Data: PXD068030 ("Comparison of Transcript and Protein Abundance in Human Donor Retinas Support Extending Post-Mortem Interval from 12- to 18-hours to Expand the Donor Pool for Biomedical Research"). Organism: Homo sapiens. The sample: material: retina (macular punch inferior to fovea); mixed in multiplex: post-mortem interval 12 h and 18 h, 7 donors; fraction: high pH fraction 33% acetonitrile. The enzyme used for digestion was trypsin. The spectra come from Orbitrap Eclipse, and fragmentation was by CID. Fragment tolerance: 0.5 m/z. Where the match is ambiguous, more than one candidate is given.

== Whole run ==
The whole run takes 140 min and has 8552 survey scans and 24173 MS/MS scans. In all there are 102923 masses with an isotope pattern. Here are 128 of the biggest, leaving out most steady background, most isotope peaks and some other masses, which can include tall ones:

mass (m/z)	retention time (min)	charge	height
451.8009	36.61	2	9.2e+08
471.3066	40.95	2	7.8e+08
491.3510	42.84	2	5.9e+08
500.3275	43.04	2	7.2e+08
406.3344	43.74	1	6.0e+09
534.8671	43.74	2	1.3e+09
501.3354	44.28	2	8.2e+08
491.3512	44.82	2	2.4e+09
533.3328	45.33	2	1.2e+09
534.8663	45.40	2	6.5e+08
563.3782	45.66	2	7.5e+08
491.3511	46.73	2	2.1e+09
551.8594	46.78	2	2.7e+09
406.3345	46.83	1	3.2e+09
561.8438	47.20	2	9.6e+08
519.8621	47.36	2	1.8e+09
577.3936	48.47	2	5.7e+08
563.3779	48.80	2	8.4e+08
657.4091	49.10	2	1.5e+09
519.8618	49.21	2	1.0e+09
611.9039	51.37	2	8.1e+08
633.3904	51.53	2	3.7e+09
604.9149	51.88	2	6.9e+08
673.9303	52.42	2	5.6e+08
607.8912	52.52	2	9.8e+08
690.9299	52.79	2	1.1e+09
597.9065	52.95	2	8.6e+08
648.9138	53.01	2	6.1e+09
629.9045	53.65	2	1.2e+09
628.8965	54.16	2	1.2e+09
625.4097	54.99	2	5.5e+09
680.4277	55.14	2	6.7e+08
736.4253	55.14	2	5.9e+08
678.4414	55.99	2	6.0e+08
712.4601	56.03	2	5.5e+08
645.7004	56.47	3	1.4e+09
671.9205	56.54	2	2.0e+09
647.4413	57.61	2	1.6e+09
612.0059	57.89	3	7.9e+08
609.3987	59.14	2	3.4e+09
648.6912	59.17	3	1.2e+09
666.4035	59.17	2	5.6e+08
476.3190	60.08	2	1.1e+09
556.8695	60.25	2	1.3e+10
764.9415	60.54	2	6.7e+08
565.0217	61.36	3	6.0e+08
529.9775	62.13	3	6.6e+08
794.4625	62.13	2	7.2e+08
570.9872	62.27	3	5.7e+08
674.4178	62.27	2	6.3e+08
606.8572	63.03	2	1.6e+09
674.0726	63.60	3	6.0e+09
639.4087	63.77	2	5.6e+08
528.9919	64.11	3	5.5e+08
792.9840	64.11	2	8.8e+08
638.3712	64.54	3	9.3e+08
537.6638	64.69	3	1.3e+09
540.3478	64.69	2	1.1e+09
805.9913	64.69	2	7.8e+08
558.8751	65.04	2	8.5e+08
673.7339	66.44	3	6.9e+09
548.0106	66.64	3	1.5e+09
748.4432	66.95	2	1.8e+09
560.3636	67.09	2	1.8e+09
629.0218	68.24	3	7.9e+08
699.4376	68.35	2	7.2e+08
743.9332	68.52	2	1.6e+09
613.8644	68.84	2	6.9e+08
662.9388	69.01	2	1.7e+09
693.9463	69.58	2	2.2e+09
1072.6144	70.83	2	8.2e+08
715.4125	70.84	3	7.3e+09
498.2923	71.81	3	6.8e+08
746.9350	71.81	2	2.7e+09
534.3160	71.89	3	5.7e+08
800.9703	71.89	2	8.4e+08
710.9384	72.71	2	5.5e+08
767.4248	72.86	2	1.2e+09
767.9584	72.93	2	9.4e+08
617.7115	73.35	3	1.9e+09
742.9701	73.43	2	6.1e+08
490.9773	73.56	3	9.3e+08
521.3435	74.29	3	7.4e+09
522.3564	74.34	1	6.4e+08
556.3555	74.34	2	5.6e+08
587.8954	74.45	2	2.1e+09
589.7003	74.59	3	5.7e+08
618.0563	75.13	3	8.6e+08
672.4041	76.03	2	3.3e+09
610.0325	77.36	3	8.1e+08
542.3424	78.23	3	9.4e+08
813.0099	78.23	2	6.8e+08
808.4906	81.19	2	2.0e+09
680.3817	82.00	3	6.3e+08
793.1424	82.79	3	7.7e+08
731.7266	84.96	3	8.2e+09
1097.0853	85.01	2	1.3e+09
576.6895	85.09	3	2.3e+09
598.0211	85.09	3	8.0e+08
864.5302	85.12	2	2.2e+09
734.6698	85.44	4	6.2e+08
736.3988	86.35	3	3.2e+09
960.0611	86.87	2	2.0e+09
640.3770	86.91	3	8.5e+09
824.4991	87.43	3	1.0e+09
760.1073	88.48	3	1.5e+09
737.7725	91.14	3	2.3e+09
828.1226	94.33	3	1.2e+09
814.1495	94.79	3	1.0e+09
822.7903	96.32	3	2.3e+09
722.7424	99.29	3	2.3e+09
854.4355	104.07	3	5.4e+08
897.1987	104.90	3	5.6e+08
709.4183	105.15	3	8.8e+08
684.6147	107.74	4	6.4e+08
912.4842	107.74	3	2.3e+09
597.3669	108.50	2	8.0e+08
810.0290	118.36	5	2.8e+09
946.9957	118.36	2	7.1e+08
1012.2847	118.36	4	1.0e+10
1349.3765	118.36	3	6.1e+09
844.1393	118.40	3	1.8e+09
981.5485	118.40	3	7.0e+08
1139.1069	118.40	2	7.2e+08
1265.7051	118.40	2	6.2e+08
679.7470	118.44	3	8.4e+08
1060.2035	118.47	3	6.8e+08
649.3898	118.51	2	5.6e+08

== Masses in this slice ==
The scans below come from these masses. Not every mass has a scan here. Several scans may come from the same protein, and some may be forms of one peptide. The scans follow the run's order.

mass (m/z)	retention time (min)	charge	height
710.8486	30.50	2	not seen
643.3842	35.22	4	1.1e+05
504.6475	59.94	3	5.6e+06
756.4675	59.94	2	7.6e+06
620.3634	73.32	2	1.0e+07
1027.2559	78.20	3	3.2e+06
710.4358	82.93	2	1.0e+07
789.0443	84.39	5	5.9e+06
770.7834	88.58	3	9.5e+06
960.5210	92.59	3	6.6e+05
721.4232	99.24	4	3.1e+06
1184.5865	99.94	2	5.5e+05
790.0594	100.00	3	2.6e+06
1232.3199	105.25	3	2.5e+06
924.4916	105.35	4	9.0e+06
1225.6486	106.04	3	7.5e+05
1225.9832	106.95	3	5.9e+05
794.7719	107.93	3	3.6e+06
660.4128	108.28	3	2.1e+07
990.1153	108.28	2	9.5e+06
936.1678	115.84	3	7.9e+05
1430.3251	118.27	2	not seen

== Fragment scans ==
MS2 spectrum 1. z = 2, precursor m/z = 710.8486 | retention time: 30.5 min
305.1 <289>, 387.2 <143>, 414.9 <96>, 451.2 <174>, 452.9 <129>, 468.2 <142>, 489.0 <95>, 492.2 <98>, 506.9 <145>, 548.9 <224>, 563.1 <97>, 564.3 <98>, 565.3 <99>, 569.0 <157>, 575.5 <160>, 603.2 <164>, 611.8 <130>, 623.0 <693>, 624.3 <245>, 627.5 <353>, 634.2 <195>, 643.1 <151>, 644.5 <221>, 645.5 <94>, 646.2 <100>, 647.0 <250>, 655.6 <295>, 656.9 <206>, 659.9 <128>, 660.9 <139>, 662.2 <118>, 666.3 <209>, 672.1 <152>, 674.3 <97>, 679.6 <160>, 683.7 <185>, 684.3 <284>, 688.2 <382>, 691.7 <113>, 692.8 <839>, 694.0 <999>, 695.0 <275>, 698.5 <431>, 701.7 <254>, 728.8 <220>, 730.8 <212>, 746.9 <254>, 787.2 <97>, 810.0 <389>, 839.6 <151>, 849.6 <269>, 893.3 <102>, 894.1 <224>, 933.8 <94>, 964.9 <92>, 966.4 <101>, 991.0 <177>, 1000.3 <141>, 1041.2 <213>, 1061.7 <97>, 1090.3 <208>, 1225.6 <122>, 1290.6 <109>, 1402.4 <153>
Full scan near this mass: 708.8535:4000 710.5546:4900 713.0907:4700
Call: no peptide assigned

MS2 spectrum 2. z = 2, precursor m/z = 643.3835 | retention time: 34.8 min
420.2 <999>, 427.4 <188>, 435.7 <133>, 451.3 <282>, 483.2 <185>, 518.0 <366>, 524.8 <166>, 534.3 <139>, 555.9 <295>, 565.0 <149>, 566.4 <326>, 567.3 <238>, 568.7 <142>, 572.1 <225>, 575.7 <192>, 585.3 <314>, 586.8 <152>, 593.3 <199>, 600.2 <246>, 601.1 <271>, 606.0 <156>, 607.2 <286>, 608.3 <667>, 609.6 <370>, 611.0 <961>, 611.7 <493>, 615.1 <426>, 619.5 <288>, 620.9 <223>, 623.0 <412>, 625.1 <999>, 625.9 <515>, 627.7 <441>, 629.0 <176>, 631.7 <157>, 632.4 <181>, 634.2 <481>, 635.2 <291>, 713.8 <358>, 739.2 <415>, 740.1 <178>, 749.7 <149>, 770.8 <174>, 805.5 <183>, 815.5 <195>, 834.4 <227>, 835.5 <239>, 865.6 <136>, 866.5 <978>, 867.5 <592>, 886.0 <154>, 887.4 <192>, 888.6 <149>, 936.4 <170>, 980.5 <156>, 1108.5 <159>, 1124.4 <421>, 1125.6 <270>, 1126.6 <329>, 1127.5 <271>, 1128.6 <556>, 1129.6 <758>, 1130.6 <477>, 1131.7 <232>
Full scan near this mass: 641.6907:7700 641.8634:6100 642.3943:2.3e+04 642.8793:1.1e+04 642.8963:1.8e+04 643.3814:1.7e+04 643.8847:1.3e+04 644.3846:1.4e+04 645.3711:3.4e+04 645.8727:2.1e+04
Call: no reliable match

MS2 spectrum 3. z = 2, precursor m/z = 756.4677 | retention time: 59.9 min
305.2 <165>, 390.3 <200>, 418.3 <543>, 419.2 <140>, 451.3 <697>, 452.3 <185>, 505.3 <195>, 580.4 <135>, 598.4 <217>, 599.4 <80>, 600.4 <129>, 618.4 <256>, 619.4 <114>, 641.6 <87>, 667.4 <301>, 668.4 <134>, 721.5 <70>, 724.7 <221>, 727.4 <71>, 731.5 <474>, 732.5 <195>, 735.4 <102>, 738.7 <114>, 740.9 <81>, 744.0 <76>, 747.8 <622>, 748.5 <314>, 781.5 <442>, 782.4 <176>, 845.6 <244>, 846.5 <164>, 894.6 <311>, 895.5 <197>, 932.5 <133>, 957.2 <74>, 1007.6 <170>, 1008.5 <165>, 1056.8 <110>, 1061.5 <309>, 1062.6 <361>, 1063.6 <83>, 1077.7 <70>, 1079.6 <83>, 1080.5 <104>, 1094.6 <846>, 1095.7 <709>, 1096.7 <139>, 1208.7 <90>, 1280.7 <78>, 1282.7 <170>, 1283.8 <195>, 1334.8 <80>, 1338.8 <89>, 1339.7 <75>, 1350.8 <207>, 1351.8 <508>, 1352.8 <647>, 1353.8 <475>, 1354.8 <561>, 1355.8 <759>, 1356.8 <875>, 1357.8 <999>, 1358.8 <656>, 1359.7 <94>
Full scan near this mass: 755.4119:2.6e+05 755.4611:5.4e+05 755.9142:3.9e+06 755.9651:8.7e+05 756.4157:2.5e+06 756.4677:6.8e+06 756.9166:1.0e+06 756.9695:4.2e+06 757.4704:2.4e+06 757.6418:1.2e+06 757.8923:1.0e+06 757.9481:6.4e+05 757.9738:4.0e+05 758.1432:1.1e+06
Call: [TMTpro]-ISLLNSEK[TMTpro]
ID confidence: 0.99
Not ruled out: nothing close
Source protein: RAB11-binding protein RELCH (RELCH, Q9P260)
Annotated peaks: a1 at 390.3; b1 at 418.3; b1 iso1 at 419.2; y1 at 451.3; y1 iso1 at 452.3; b2 at 505.3; y2 at 580.4; b3-H2O at 600.4; b3 at 618.4; b3 iso1 at 619.4; y3 at 667.4; y3 iso1 at 668.4; b4 at 731.5; b4 iso1 at 732.5; p-H2O++ at 747.8; y4 at 781.5; y4 iso1 at 782.4; b5 at 845.6; b5 iso1 at 846.5; y5 at 894.6; y5 iso1 at 895.5; b6 at 932.5; y6 at 1007.6; b7 at 1061.5; y7-NH3 at 1077.7; y7 at 1094.6; y7 iso1 at 1095.7

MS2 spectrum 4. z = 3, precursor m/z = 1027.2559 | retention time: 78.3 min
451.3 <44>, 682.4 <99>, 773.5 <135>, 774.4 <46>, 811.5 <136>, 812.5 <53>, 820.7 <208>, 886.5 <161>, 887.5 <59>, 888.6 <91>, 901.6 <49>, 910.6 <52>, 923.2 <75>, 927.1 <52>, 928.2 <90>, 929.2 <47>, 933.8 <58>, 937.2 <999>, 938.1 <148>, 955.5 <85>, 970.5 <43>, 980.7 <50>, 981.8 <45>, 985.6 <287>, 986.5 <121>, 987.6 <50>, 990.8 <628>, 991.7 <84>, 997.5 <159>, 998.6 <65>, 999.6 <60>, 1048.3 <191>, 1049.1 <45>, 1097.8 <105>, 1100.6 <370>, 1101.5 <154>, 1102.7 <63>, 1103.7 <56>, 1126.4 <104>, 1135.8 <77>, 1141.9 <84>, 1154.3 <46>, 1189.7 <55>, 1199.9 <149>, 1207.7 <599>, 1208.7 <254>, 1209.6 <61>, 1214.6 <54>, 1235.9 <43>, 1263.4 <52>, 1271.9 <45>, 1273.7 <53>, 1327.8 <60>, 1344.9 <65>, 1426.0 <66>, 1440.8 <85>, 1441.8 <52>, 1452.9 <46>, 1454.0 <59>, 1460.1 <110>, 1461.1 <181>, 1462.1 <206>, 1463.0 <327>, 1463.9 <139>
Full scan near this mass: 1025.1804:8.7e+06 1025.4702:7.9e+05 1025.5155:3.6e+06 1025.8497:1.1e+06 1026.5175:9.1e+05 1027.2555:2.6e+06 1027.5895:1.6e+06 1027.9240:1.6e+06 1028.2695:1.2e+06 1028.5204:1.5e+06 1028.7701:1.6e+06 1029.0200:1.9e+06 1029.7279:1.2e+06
Call: [TMTpro]-SYSMIVN[Deamidated]NLLK[TMTpro]PISVEGSSK[TMTpro]
ID confidence: 0.90
Not ruled out: [TMTpro]-SYSMIVNN[Deamidated]LLK[TMTpro]PISVEGSSK[TMTpro] (0.05)
The fragments leave the site open.
Source protein: Calcyclin-binding protein (CACYBP, Q9HB71)
Annotated peaks under the best match: y1 at 451.3; y4 at 682.4; b4 at 773.5; b4 iso1 at 774.4; y5 at 811.5; y5 iso1 at 812.5; y10++ at 820.7; b5 at 886.5; b5 iso1 at 887.5; y6 at 910.6; b11-H2O++ at 928.2; y12++ at 933.8; b11++ at 937.2; b6 at 985.6; b6 iso1 at 986.5; y13++ at 990.8; y7 at 997.5; y7 iso1 at 998.6; y14++ at 1048.3; y15++ at 1097.8; b7 at 1100.6; b7 iso1 at 1101.5; b15-H2O++ at 1126.4; y16++ at 1154.3; y9-H2O at 1189.7; b16++ at 1199.9; y9 at 1207.7; y9 iso1 at 1208.7; b8 at 1214.6; b18++ at 1271.9; b9 at 1327.8; y19++ at 1344.9; b10 at 1440.8; b10 iso1 at 1441.8

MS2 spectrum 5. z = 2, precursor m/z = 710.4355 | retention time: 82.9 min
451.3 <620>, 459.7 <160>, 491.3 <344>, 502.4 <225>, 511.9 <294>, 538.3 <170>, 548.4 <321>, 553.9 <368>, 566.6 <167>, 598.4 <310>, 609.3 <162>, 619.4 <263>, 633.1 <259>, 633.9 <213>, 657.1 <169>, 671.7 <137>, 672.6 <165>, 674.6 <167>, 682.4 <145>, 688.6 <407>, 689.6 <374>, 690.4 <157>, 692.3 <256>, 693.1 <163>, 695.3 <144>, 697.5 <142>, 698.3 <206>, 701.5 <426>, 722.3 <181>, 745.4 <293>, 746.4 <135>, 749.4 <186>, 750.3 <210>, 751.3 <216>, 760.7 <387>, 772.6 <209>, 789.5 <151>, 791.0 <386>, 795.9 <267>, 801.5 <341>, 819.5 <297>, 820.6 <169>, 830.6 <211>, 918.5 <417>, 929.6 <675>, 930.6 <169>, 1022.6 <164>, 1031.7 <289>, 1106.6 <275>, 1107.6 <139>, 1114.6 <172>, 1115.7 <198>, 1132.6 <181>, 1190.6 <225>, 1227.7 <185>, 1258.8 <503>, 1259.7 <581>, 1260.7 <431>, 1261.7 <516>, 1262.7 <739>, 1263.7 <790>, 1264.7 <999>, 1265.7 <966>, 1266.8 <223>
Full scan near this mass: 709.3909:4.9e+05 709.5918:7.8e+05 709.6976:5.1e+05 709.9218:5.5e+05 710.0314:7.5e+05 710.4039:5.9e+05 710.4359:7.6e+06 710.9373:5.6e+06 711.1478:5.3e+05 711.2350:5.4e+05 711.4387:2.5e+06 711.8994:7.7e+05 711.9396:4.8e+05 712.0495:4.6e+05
Call: [TMTpro]-WQSLVLTIR
ID confidence: 0.99
Not ruled out: nothing close
Source protein: CDK5 regulatory subunit-associated protein 3 (CDK5RAP3, Q96JB5)
Annotated peaks: b1 at 491.3; y4 at 502.4; b2 at 619.4; y6-NH3 at 697.5; p-H2O++ at 701.5; y7 at 801.5; b4 at 819.5; b4 iso1 at 820.6; b5 at 918.5; y8 at 929.6; y8 iso1 at 930.6; b6 at 1031.7; b7-H2O at 1114.6; b7-NH3 at 1115.7; b7 at 1132.6; b8-H2O at 1227.7

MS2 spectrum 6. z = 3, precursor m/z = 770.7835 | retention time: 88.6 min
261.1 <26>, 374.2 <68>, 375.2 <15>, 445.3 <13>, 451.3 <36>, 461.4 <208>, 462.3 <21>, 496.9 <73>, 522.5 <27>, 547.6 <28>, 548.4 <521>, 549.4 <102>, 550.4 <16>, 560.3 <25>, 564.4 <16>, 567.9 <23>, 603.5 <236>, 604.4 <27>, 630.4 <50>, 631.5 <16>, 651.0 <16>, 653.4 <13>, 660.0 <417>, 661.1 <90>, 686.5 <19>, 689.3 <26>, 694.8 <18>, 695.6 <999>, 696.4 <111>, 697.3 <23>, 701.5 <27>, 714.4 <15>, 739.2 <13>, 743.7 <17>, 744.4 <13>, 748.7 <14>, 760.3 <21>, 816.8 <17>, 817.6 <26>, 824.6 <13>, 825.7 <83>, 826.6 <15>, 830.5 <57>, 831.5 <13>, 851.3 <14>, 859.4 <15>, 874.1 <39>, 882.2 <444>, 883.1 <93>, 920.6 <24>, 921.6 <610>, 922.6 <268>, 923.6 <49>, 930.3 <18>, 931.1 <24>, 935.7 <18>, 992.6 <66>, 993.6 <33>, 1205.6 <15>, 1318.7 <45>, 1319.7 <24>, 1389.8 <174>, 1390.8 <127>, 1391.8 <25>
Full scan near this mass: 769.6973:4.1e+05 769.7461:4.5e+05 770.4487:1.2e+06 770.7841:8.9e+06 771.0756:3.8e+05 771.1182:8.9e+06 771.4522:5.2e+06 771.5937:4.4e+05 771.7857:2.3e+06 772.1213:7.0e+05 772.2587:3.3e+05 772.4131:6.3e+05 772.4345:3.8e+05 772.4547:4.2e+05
Call: [TMTpro]-LLVAESC[Carbamidomethyl]GALAPYLPK[TMTpro]
ID confidence: 0.99
Not ruled out: nothing close
Source protein: RAB11-binding protein RELCH (RELCH, Q9P260)
Annotated peaks: y1 at 451.3; y5++ at 461.4; y6++ at 496.9; y2 at 548.4; y2 iso1 at 549.4; b8++ at 567.9; b9++ at 603.5; b3 at 630.4; b3 iso1 at 631.5; b10++ at 660.0; b11++ at 695.6; b4 at 701.5; b13++ at 825.7; b5 at 830.5; b5 iso1 at 831.5; b14++ at 882.2; y5 at 921.6; y5 iso1 at 922.6; y6 at 992.6; y6 iso1 at 993.6; b10 at 1318.7; b10 iso1 at 1319.7; b11 at 1389.8; b11 iso1 at 1390.8

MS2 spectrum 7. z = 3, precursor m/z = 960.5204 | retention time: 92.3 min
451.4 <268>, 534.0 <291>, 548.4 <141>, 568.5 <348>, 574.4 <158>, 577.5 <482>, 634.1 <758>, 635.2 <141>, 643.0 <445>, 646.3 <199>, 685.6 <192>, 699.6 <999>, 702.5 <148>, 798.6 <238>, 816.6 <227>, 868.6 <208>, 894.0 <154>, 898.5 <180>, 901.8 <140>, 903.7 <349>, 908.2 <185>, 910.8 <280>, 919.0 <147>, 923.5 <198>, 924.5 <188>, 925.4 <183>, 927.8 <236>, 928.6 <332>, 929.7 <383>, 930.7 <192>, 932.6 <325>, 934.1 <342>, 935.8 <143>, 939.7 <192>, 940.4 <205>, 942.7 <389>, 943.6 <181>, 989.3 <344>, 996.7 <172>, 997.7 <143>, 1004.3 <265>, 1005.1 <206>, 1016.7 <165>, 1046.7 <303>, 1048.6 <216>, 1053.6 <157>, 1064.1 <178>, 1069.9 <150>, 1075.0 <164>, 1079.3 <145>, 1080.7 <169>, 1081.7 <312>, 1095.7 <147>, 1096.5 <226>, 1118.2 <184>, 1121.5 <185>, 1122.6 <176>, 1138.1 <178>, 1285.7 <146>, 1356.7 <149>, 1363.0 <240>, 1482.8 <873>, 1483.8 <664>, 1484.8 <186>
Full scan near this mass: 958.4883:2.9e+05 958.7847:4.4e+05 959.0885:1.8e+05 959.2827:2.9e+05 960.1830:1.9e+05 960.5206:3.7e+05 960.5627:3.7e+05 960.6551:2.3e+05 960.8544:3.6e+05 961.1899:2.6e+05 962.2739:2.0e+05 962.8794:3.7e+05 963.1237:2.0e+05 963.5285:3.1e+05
Call: [TMTpro]-GIVQNLHSMLPIQQLQEWGVER
ID confidence: 0.99
Not ruled out: nothing close
Source protein: Sedoheptulokinase (SHPK, Q9UHJ6)
Annotated peaks: b7++ at 534.0; b3 at 574.4; b8++ at 577.5; b9++ at 643.0; y5 at 646.3; b4-NH3 at 685.6; b10++ at 699.6; b4 at 702.5; y13++ or b5-H2O at 798.6; b5 at 816.6; b13++ at 868.6; y7 at 903.7; b6 at 929.7; b6 iso1 at 930.7; b14++ at 932.6; b15++ at 989.3; y8 at 1016.7; b16++ at 1053.6; y12 at 1482.8; y12 iso1 at 1483.8

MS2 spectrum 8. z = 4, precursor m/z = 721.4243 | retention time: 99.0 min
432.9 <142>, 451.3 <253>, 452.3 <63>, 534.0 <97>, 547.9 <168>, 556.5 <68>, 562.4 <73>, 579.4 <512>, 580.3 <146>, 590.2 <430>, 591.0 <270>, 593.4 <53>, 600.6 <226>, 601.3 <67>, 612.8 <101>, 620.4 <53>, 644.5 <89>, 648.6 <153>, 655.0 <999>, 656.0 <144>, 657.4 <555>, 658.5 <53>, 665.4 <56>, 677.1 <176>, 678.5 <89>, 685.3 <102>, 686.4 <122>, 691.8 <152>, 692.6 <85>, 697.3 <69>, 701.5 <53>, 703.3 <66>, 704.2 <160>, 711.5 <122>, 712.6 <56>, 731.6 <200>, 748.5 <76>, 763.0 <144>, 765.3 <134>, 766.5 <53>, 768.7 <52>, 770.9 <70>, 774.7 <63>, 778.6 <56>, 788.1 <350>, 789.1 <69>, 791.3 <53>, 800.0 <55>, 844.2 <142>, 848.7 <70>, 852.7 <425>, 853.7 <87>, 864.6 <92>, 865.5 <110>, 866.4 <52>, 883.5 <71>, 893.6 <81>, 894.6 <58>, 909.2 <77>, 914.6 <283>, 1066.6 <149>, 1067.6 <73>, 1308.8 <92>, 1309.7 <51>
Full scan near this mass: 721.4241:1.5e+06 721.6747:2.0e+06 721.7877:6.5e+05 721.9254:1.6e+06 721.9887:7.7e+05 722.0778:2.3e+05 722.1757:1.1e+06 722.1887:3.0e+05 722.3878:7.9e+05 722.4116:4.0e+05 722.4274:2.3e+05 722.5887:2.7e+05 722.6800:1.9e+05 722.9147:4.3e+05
Call: [TMTpro]-LLLGYSDIEIPSVVSVQSVQK[TMTpro]
ID confidence: 0.99
Not ruled out: nothing close
Source protein: Zinc finger and BTB domain-containing protein 20 (ZBTB20, Q9HC78)
Annotated peaks: y1 at 451.3; y1 iso1 at 452.3; b7++ at 534.0; y2-NH3 at 562.4; y2 at 579.4; y2 iso1 at 580.3; y8++ or b8++ at 590.2; b3 at 644.5; b9++ at 655.0; y3 at 678.5; b4 at 701.5; b10++ at 711.5; y11++ at 731.6; y4-NH3 at 748.5; y4 at 765.3; y4 iso1 at 766.5; y12++ at 788.1; b13-H2O++ or y13-NH3++ at 844.2; y13++ at 852.7; b5 at 864.6; y5 at 893.6; y5 iso1 at 894.6; y14++ at 909.2; b7 at 1066.6; b7 iso1 at 1067.6; b9 at 1308.8; b9 iso1 at 1309.7

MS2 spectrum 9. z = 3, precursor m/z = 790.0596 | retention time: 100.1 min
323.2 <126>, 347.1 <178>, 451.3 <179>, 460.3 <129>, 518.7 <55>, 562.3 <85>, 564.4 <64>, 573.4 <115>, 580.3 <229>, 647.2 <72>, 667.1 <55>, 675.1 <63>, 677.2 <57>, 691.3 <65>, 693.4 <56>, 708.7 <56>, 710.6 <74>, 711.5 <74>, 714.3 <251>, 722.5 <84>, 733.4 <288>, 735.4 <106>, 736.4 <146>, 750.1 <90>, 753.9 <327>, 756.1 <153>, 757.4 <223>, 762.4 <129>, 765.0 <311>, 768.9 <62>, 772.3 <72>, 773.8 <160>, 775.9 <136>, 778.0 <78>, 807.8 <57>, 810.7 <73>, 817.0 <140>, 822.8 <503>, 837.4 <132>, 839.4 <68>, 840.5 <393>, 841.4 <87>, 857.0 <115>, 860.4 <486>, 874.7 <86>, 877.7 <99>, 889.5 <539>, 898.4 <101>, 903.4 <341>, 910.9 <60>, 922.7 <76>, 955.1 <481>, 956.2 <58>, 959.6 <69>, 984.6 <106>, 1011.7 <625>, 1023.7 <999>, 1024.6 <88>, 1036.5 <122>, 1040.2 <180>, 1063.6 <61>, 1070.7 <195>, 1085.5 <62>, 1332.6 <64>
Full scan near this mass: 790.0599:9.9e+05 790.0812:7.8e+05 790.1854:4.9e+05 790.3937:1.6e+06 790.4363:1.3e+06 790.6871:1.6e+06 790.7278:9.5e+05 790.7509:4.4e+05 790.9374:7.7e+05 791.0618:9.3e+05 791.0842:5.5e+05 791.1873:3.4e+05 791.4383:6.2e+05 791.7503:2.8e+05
Call: [TMTpro]-QMFEPVSC[Carbamidomethyl]TFTYLLGDR
ID confidence: 0.99
Not ruled out: nothing close
Source protein: Persulfide dioxygenase ETHE1, mitochondrial (ETHE1, O95571)
Annotated peaks: y3 at 347.1; y4 at 460.3; b7++ at 562.3; b2 at 564.4; y5 at 573.4; y6 at 736.4; y13-H2O++ at 756.1; b10-H2O++ at 757.4; y13++ at 765.0; b11++ at 817.0; y7 at 837.4; b4 at 840.5; b4 iso1 at 841.4; b12-H2O++ at 889.5; b12++ at 898.4; y15++ at 903.4; b13++ at 955.1; y16-H2O++ at 959.6; y8 at 984.6; b14++ at 1011.7; b6 at 1036.5; b15++ at 1040.2; y9 at 1085.5; y11 at 1332.6

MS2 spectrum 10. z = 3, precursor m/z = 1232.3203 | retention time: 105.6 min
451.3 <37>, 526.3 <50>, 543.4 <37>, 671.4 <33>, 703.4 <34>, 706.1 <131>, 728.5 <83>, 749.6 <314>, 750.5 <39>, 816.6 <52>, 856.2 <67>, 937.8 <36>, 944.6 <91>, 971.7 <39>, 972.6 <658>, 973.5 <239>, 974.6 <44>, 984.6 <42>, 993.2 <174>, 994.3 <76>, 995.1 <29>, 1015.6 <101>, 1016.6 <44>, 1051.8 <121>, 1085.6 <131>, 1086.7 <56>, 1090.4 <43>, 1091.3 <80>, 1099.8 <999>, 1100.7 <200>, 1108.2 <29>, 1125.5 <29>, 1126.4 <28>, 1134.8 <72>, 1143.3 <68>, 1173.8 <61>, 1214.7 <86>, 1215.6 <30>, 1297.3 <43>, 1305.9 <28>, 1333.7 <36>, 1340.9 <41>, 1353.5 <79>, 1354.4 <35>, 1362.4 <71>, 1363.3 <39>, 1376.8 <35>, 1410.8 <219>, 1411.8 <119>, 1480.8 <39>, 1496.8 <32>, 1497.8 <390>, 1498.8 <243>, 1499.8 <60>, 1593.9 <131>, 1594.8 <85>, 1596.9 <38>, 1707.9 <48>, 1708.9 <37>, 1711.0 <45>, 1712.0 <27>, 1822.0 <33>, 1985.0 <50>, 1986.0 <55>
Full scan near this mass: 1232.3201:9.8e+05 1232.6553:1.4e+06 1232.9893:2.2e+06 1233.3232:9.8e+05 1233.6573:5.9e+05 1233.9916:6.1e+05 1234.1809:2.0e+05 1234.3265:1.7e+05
Call: [TMTpro]-VVAELQAGTC[Carbamidomethyl]FINNYNVSPVELPFGGYK[TMTpro]
ID confidence: 0.99
Not ruled out: nothing close
Source protein: 4-trimethylaminobutyraldehyde dehydrogenase (ALDH9A1, P49189)
Annotated peaks: y1 at 451.3; y7++ at 543.4; y3 at 671.4; b4 at 703.4; y10++ at 706.1; y4 at 728.5; y11++ at 749.6; b5 at 816.6; y13++ at 856.2; y14++ at 937.8; b6 at 944.6; y6 at 972.6; y6 iso1 at 973.5; b15++ at 993.2; b7 at 1015.6; b7 iso1 at 1016.6; y16++ at 1051.8; y7 at 1085.6; y7 iso1 at 1086.7; b17++ at 1099.8; y17++ at 1108.2; b18++ at 1143.3; b9 at 1173.8; y8 at 1214.7; y8 iso1 at 1215.6; b10 at 1333.7; y21++ at 1340.9; b22++ at 1362.4; y10 at 1410.8; y10 iso1 at 1411.8; y24++ at 1496.8; y11 at 1497.8; y11 iso1 at 1498.8; b12 at 1593.9; b12 iso1 at 1594.8; b13 at 1707.9; b13 iso1 at 1708.9; y13 at 1711.0; y13 iso1 at 1712.0; b14 at 1822.0; b15 at 1985.0; b15 iso1 at 1986.0

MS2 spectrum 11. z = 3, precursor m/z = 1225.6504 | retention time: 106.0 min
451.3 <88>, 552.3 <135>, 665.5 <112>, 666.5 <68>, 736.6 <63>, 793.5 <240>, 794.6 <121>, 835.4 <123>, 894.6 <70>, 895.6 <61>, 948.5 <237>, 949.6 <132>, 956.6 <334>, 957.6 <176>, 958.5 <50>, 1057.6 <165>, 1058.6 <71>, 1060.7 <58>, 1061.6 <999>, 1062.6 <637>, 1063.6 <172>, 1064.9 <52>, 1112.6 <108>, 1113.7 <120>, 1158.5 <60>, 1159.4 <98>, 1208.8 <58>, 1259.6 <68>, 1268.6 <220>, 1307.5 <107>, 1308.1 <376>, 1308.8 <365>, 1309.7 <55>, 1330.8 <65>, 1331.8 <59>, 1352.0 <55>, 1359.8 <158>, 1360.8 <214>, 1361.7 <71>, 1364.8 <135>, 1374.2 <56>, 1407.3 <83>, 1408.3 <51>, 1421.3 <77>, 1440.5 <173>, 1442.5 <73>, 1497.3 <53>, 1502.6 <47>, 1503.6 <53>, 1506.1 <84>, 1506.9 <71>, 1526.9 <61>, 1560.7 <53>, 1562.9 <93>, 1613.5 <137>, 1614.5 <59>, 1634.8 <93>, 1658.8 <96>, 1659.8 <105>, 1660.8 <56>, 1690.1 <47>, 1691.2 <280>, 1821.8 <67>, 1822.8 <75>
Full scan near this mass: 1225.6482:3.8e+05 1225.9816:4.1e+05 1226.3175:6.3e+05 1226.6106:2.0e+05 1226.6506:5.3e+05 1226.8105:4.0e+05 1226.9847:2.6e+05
Call: [TMTpro]-DSNTILLPSNPGDVTSMVAQAM[Oxidation]GVYGALTK[TMTpro]
ID confidence: 0.90
Not ruled out: nothing close
Source protein: Stomatin-like protein 2, mitochondrial (STOML2, Q9UJZ1)
Annotated peaks: y1 at 451.3; y2 at 552.3; y3 at 665.5; y4 at 736.6; y5 at 793.5; y5 iso1 at 794.6; b5 at 835.4; b6 at 948.5; b6 iso1 at 949.6; y6 at 956.6; y6 iso1 at 957.6; b7 at 1061.6; b7 iso1 at 1062.6; y8 at 1112.6; b21++ at 1208.8; y23++ at 1308.1; y10 at 1330.8; b10 at 1359.8; b27++ at 1506.1

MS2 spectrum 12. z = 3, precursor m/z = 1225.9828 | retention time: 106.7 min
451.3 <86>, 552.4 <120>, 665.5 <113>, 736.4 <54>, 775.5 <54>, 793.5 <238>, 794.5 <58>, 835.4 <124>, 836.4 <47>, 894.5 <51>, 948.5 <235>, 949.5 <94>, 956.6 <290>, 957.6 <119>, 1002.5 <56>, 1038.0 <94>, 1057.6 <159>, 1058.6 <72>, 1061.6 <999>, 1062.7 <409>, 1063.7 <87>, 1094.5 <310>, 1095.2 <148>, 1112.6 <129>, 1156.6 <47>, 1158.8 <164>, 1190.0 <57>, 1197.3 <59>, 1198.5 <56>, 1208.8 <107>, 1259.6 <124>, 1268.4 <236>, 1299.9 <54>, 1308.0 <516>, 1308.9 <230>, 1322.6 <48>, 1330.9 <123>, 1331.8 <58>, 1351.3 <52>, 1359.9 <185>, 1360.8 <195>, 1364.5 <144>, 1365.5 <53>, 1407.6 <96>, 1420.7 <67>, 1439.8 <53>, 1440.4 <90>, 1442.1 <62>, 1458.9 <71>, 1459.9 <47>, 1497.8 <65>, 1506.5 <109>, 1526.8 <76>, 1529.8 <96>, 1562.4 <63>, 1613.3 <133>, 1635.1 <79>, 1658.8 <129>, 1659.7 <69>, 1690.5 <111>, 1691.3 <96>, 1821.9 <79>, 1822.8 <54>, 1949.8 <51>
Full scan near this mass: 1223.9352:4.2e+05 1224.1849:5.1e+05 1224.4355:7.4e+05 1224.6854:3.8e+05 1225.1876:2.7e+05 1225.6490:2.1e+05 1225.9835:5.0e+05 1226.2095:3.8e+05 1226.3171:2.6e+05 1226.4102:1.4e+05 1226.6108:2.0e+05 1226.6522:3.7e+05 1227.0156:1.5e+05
Call: [TMTpro]-DSNTILLPSNPGDVTSMVAQAM[Oxidation]GVYGALTK[TMTpro] via the M+1 peak
ID confidence: 0.95
Not ruled out: nothing close
Source protein: Stomatin-like protein 2, mitochondrial (STOML2, Q9UJZ1)
Annotated peaks: y1 at 451.3; y2 at 552.4; y3 at 665.5; y4 at 736.4; y5-H2O at 775.5; y5 at 793.5; y5 iso1 at 794.5; b5 at 835.4; b5 iso1 at 836.4; b6 at 948.5; b6 iso1 at 949.5; y6 at 956.6; y6 iso1 at 957.6; b7 at 1061.6; b7 iso1 at 1062.7; y8 at 1112.6; y20++ or b8 at 1158.8; b21++ at 1208.8; y9 or y22++ at 1259.6; y23++ at 1308.0; y10 at 1330.9; b24-H2O++ at 1351.3; b10 at 1359.9; y24++ at 1364.5; y25++ at 1420.7; b11-NH3 at 1439.8; y11 at 1458.9; y11 iso1 at 1459.9; y12 at 1529.8; b28++ at 1562.4

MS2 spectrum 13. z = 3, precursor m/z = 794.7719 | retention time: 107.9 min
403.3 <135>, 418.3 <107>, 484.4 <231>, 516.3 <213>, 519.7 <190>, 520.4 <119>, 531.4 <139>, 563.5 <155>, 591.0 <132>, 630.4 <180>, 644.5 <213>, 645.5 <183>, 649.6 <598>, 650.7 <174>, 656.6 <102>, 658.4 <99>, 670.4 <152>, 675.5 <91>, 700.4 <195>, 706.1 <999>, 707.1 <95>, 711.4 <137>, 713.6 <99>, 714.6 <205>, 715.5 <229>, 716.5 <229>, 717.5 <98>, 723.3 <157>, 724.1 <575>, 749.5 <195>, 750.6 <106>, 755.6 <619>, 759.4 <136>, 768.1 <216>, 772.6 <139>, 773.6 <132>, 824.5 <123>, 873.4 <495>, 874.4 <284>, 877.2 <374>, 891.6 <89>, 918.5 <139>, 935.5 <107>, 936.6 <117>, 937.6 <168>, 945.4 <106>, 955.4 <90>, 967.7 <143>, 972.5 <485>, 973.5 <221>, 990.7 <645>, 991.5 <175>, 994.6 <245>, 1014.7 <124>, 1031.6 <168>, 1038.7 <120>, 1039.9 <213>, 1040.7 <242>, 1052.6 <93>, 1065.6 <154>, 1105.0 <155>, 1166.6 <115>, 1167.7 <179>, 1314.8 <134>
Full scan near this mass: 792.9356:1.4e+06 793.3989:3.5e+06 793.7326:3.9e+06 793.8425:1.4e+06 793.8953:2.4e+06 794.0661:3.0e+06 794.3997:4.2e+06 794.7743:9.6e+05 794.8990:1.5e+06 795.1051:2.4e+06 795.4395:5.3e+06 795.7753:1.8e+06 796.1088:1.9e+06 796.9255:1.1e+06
Call: [TMTpro]-ILAFFAASDGIVNENLVER
ID confidence: 0.99
Not ruled out: nothing close
Source protein: Ribonucleoside-diphosphate reductase subunit M2 B (RRM2B, Q7LG56)
Annotated peaks: y3 at 403.3; b1 at 418.3; y4 at 516.3; b2 at 531.4; y5 at 630.4; b10++ at 649.6; b11++ at 706.1; b4 at 749.5; b4 iso1 at 750.6; b12++ at 755.6; y6 at 759.4; y7 at 873.4; y7 iso1 at 874.4; b14++ at 877.2; y8-NH3 at 955.4; b6 at 967.7; y8 at 972.5; y8 iso1 at 973.5; b16++ at 990.7; b7 at 1038.7

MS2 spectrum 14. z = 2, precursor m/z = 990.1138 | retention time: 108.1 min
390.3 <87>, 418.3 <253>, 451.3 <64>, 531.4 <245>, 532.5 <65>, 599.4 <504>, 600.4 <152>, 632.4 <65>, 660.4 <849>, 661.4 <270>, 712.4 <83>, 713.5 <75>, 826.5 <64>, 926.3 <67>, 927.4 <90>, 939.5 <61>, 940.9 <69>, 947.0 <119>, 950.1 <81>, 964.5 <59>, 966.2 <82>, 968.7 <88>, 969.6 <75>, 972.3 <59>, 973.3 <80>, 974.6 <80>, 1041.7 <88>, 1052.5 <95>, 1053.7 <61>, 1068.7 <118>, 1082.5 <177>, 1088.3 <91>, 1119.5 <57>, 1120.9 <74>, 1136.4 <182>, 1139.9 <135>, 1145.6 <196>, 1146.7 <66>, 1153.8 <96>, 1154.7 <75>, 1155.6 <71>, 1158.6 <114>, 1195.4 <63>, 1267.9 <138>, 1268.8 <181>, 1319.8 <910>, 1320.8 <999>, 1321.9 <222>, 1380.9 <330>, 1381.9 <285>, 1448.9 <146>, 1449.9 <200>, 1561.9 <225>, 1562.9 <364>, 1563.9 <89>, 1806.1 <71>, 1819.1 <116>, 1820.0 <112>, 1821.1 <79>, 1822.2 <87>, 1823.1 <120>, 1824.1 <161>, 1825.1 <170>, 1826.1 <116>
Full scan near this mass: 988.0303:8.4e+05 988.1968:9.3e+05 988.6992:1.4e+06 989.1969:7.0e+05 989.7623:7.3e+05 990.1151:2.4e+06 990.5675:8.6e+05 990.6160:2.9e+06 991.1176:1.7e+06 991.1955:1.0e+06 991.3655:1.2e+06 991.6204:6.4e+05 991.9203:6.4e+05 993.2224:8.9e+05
Call: [TMTpro]-ILEPGLNILIPVLDR
ID confidence: 0.99
Not ruled out: nothing close
Source protein: Stomatin-like protein 2, mitochondrial (STOML2, Q9UJZ1)
Annotated peaks: a1 at 390.3; b1 at 418.3; b2 at 531.4; b2 iso1 at 532.5; y5 at 599.4; y5 iso1 at 600.4; a3 at 632.4; b3 at 660.4; b3 iso1 at 661.4; y6 at 712.4; b7 at 1041.7; y9 at 1052.5; y9 iso1 at 1053.7; b8 at 1154.7; b9 at 1267.9; y12 at 1319.8; b10 at 1380.9; b10 iso1 at 1381.9; y13 at 1448.9; y14 at 1561.9

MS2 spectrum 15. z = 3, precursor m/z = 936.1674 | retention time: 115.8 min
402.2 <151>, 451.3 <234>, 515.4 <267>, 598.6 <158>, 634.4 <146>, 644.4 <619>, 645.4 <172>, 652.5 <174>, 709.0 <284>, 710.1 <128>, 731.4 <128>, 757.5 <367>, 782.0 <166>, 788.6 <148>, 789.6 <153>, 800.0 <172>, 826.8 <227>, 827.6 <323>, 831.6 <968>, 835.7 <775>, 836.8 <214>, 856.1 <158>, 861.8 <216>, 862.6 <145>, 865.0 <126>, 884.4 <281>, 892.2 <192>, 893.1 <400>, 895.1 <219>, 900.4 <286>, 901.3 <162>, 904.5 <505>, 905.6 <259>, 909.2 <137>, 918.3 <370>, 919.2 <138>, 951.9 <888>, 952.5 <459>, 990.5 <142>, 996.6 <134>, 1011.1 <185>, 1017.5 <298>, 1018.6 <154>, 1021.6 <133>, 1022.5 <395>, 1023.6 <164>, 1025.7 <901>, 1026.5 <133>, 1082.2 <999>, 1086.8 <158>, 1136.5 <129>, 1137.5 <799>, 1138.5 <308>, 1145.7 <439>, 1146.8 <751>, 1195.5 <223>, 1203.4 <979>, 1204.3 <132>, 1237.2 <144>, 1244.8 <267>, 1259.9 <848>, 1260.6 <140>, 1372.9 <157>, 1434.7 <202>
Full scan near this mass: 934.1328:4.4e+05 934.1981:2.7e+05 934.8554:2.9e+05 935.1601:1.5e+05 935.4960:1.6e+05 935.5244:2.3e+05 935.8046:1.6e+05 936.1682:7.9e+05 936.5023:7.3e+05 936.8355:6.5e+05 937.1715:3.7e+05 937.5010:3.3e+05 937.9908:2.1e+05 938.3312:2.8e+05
Call: [TMTpro]-IANQC[Carbamidomethyl]MDPSLQVQLFIEILNR
ID confidence: 0.99
Not ruled out: nothing close
Source protein: Vacuolar protein sorting-associated protein 35 (VPS35, Q96QK1)
Annotated peaks: y3 at 402.2; y4 at 515.4; y5 at 644.4; y5 iso1 at 645.4; b10-H2O++ at 709.0; b4 at 731.4; y6 at 757.5; b11++ at 782.0; b12++ at 831.6; y14++ at 835.7; y15++ at 893.1; y7 at 904.5; y7 iso1 at 905.6; b14++ at 951.9; y8 at 1017.5; y8 iso1 at 1018.6; b6 at 1022.5; b6 iso1 at 1023.6; b15++ at 1025.7; b16++ at 1082.2; b7 at 1137.5; b7 iso1 at 1138.5; y9 at 1145.7; b17++ at 1146.8; y20++ at 1195.5; b18++ at 1203.4; y10 at 1244.8; b19++ at 1259.9; y11 at 1372.9; b10 at 1434.7

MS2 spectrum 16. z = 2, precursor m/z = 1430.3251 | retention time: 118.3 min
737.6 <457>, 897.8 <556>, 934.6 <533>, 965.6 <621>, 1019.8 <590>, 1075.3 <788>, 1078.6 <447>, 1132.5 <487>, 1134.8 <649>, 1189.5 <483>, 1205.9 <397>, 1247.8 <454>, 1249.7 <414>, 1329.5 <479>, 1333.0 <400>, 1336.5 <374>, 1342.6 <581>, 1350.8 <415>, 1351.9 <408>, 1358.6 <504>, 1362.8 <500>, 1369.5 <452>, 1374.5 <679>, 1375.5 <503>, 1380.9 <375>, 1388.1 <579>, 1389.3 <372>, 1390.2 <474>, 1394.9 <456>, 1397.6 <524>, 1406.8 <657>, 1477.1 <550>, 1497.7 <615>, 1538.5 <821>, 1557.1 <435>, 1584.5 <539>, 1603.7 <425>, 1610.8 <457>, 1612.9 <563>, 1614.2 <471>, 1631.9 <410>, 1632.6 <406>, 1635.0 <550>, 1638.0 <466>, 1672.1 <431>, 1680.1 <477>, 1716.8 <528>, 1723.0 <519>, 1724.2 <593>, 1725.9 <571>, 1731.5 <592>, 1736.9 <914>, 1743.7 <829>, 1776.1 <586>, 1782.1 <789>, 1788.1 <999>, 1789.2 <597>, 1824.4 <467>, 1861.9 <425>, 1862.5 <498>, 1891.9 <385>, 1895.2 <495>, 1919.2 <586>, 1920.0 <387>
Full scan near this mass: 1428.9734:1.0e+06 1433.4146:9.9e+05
Call: [TMTpro]-VIAVYDLGGGTFDISILEIQK[TMTpro]
ID confidence: 0.90
Not ruled out: nothing close
Source protein: Stress-70 protein, mitochondrial (HSPA9, P38646)
Annotated peaks: y5 at 934.6; b6 at 965.6; b7 at 1078.6; y7 at 1134.8; y8 at 1247.8; b10 at 1249.7; b11 at 1350.8; b11 iso1 at 1351.9; y9 at 1362.8; y11 at 1610.8; b13 at 1612.9; b14 at 1725.9; y14 at 1782.1; y15 at 1895.2

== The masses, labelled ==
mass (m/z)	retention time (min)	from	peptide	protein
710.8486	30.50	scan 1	no label	-
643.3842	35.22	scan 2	no label	-
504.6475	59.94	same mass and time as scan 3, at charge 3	[TMTpro]-ISLLNSEK[TMTpro]	RELCH
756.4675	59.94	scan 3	[TMTpro]-ISLLNSEK[TMTpro]	RELCH
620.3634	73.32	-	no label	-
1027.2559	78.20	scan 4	[TMTpro]-SYSMIVN[Deamidated]NLLK[TMTpro]PISVEGSSK[TMTpro] (site uncertain)	CACYBP
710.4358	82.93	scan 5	[TMTpro]-WQSLVLTIR	CDK5RAP3
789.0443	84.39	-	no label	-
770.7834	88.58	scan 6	[TMTpro]-LLVAESC[Carbamidomethyl]GALAPYLPK[TMTpro]	RELCH
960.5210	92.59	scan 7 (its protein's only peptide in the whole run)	[TMTpro]-GIVQNLHSMLPIQQLQEWGVER	SHPK (rests on one peptide)
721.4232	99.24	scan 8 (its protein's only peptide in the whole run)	[TMTpro]-LLLGYSDIEIPSVVSVQSVQK[TMTpro]	ZBTB20 (rests on one peptide)
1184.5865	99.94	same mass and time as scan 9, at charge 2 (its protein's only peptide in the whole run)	[TMTpro]-QMFEPVSC[Carbamidomethyl]TFTYLLGDR	ETHE1 (rests on one peptide)
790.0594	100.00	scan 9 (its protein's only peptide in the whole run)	[TMTpro]-QMFEPVSC[Carbamidomethyl]TFTYLLGDR	ETHE1 (rests on one peptide)
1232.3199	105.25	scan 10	[TMTpro]-VVAELQAGTC[Carbamidomethyl]FINNYNVSPVELPFGGYK[TMTpro]	ALDH9A1
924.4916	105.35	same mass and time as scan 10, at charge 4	[TMTpro]-VVAELQAGTC[Carbamidomethyl]FINNYNVSPVELPFGGYK[TMTpro]	ALDH9A1
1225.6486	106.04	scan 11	[TMTpro]-DSNTILLPSNPGDVTSMVAQAM[Oxidation]GVYGALTK[TMTpro]	STOML2
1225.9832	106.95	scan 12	[TMTpro]-DSNTILLPSNPGDVTSMVAQAM[Oxidation]GVYGALTK[TMTpro] via the M+1 peak	STOML2
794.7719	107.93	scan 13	[TMTpro]-ILAFFAASDGIVNENLVER	RRM2B
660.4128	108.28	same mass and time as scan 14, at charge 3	[TMTpro]-ILEPGLNILIPVLDR	STOML2
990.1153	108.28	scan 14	[TMTpro]-ILEPGLNILIPVLDR	STOML2
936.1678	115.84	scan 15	[TMTpro]-IANQC[Carbamidomethyl]MDPSLQVQLFIEILNR	VPS35
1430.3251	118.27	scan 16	[TMTpro]-VIAVYDLGGGTFDISILEIQK[TMTpro]	HSPA9

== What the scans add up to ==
- Scans 3 and 6: 2 peptides of RAB11-binding protein RELCH (RELCH, Q9P260). These scans cover residues 366-373 and 618-633 of its 1216 residues.
- Scans 11, 12 and 14: 2 peptides of Stomatin-like protein 2, mitochondrial (STOML2, Q9UJZ1). These scans cover residues 58-72 and 292-321 of its 356 residues.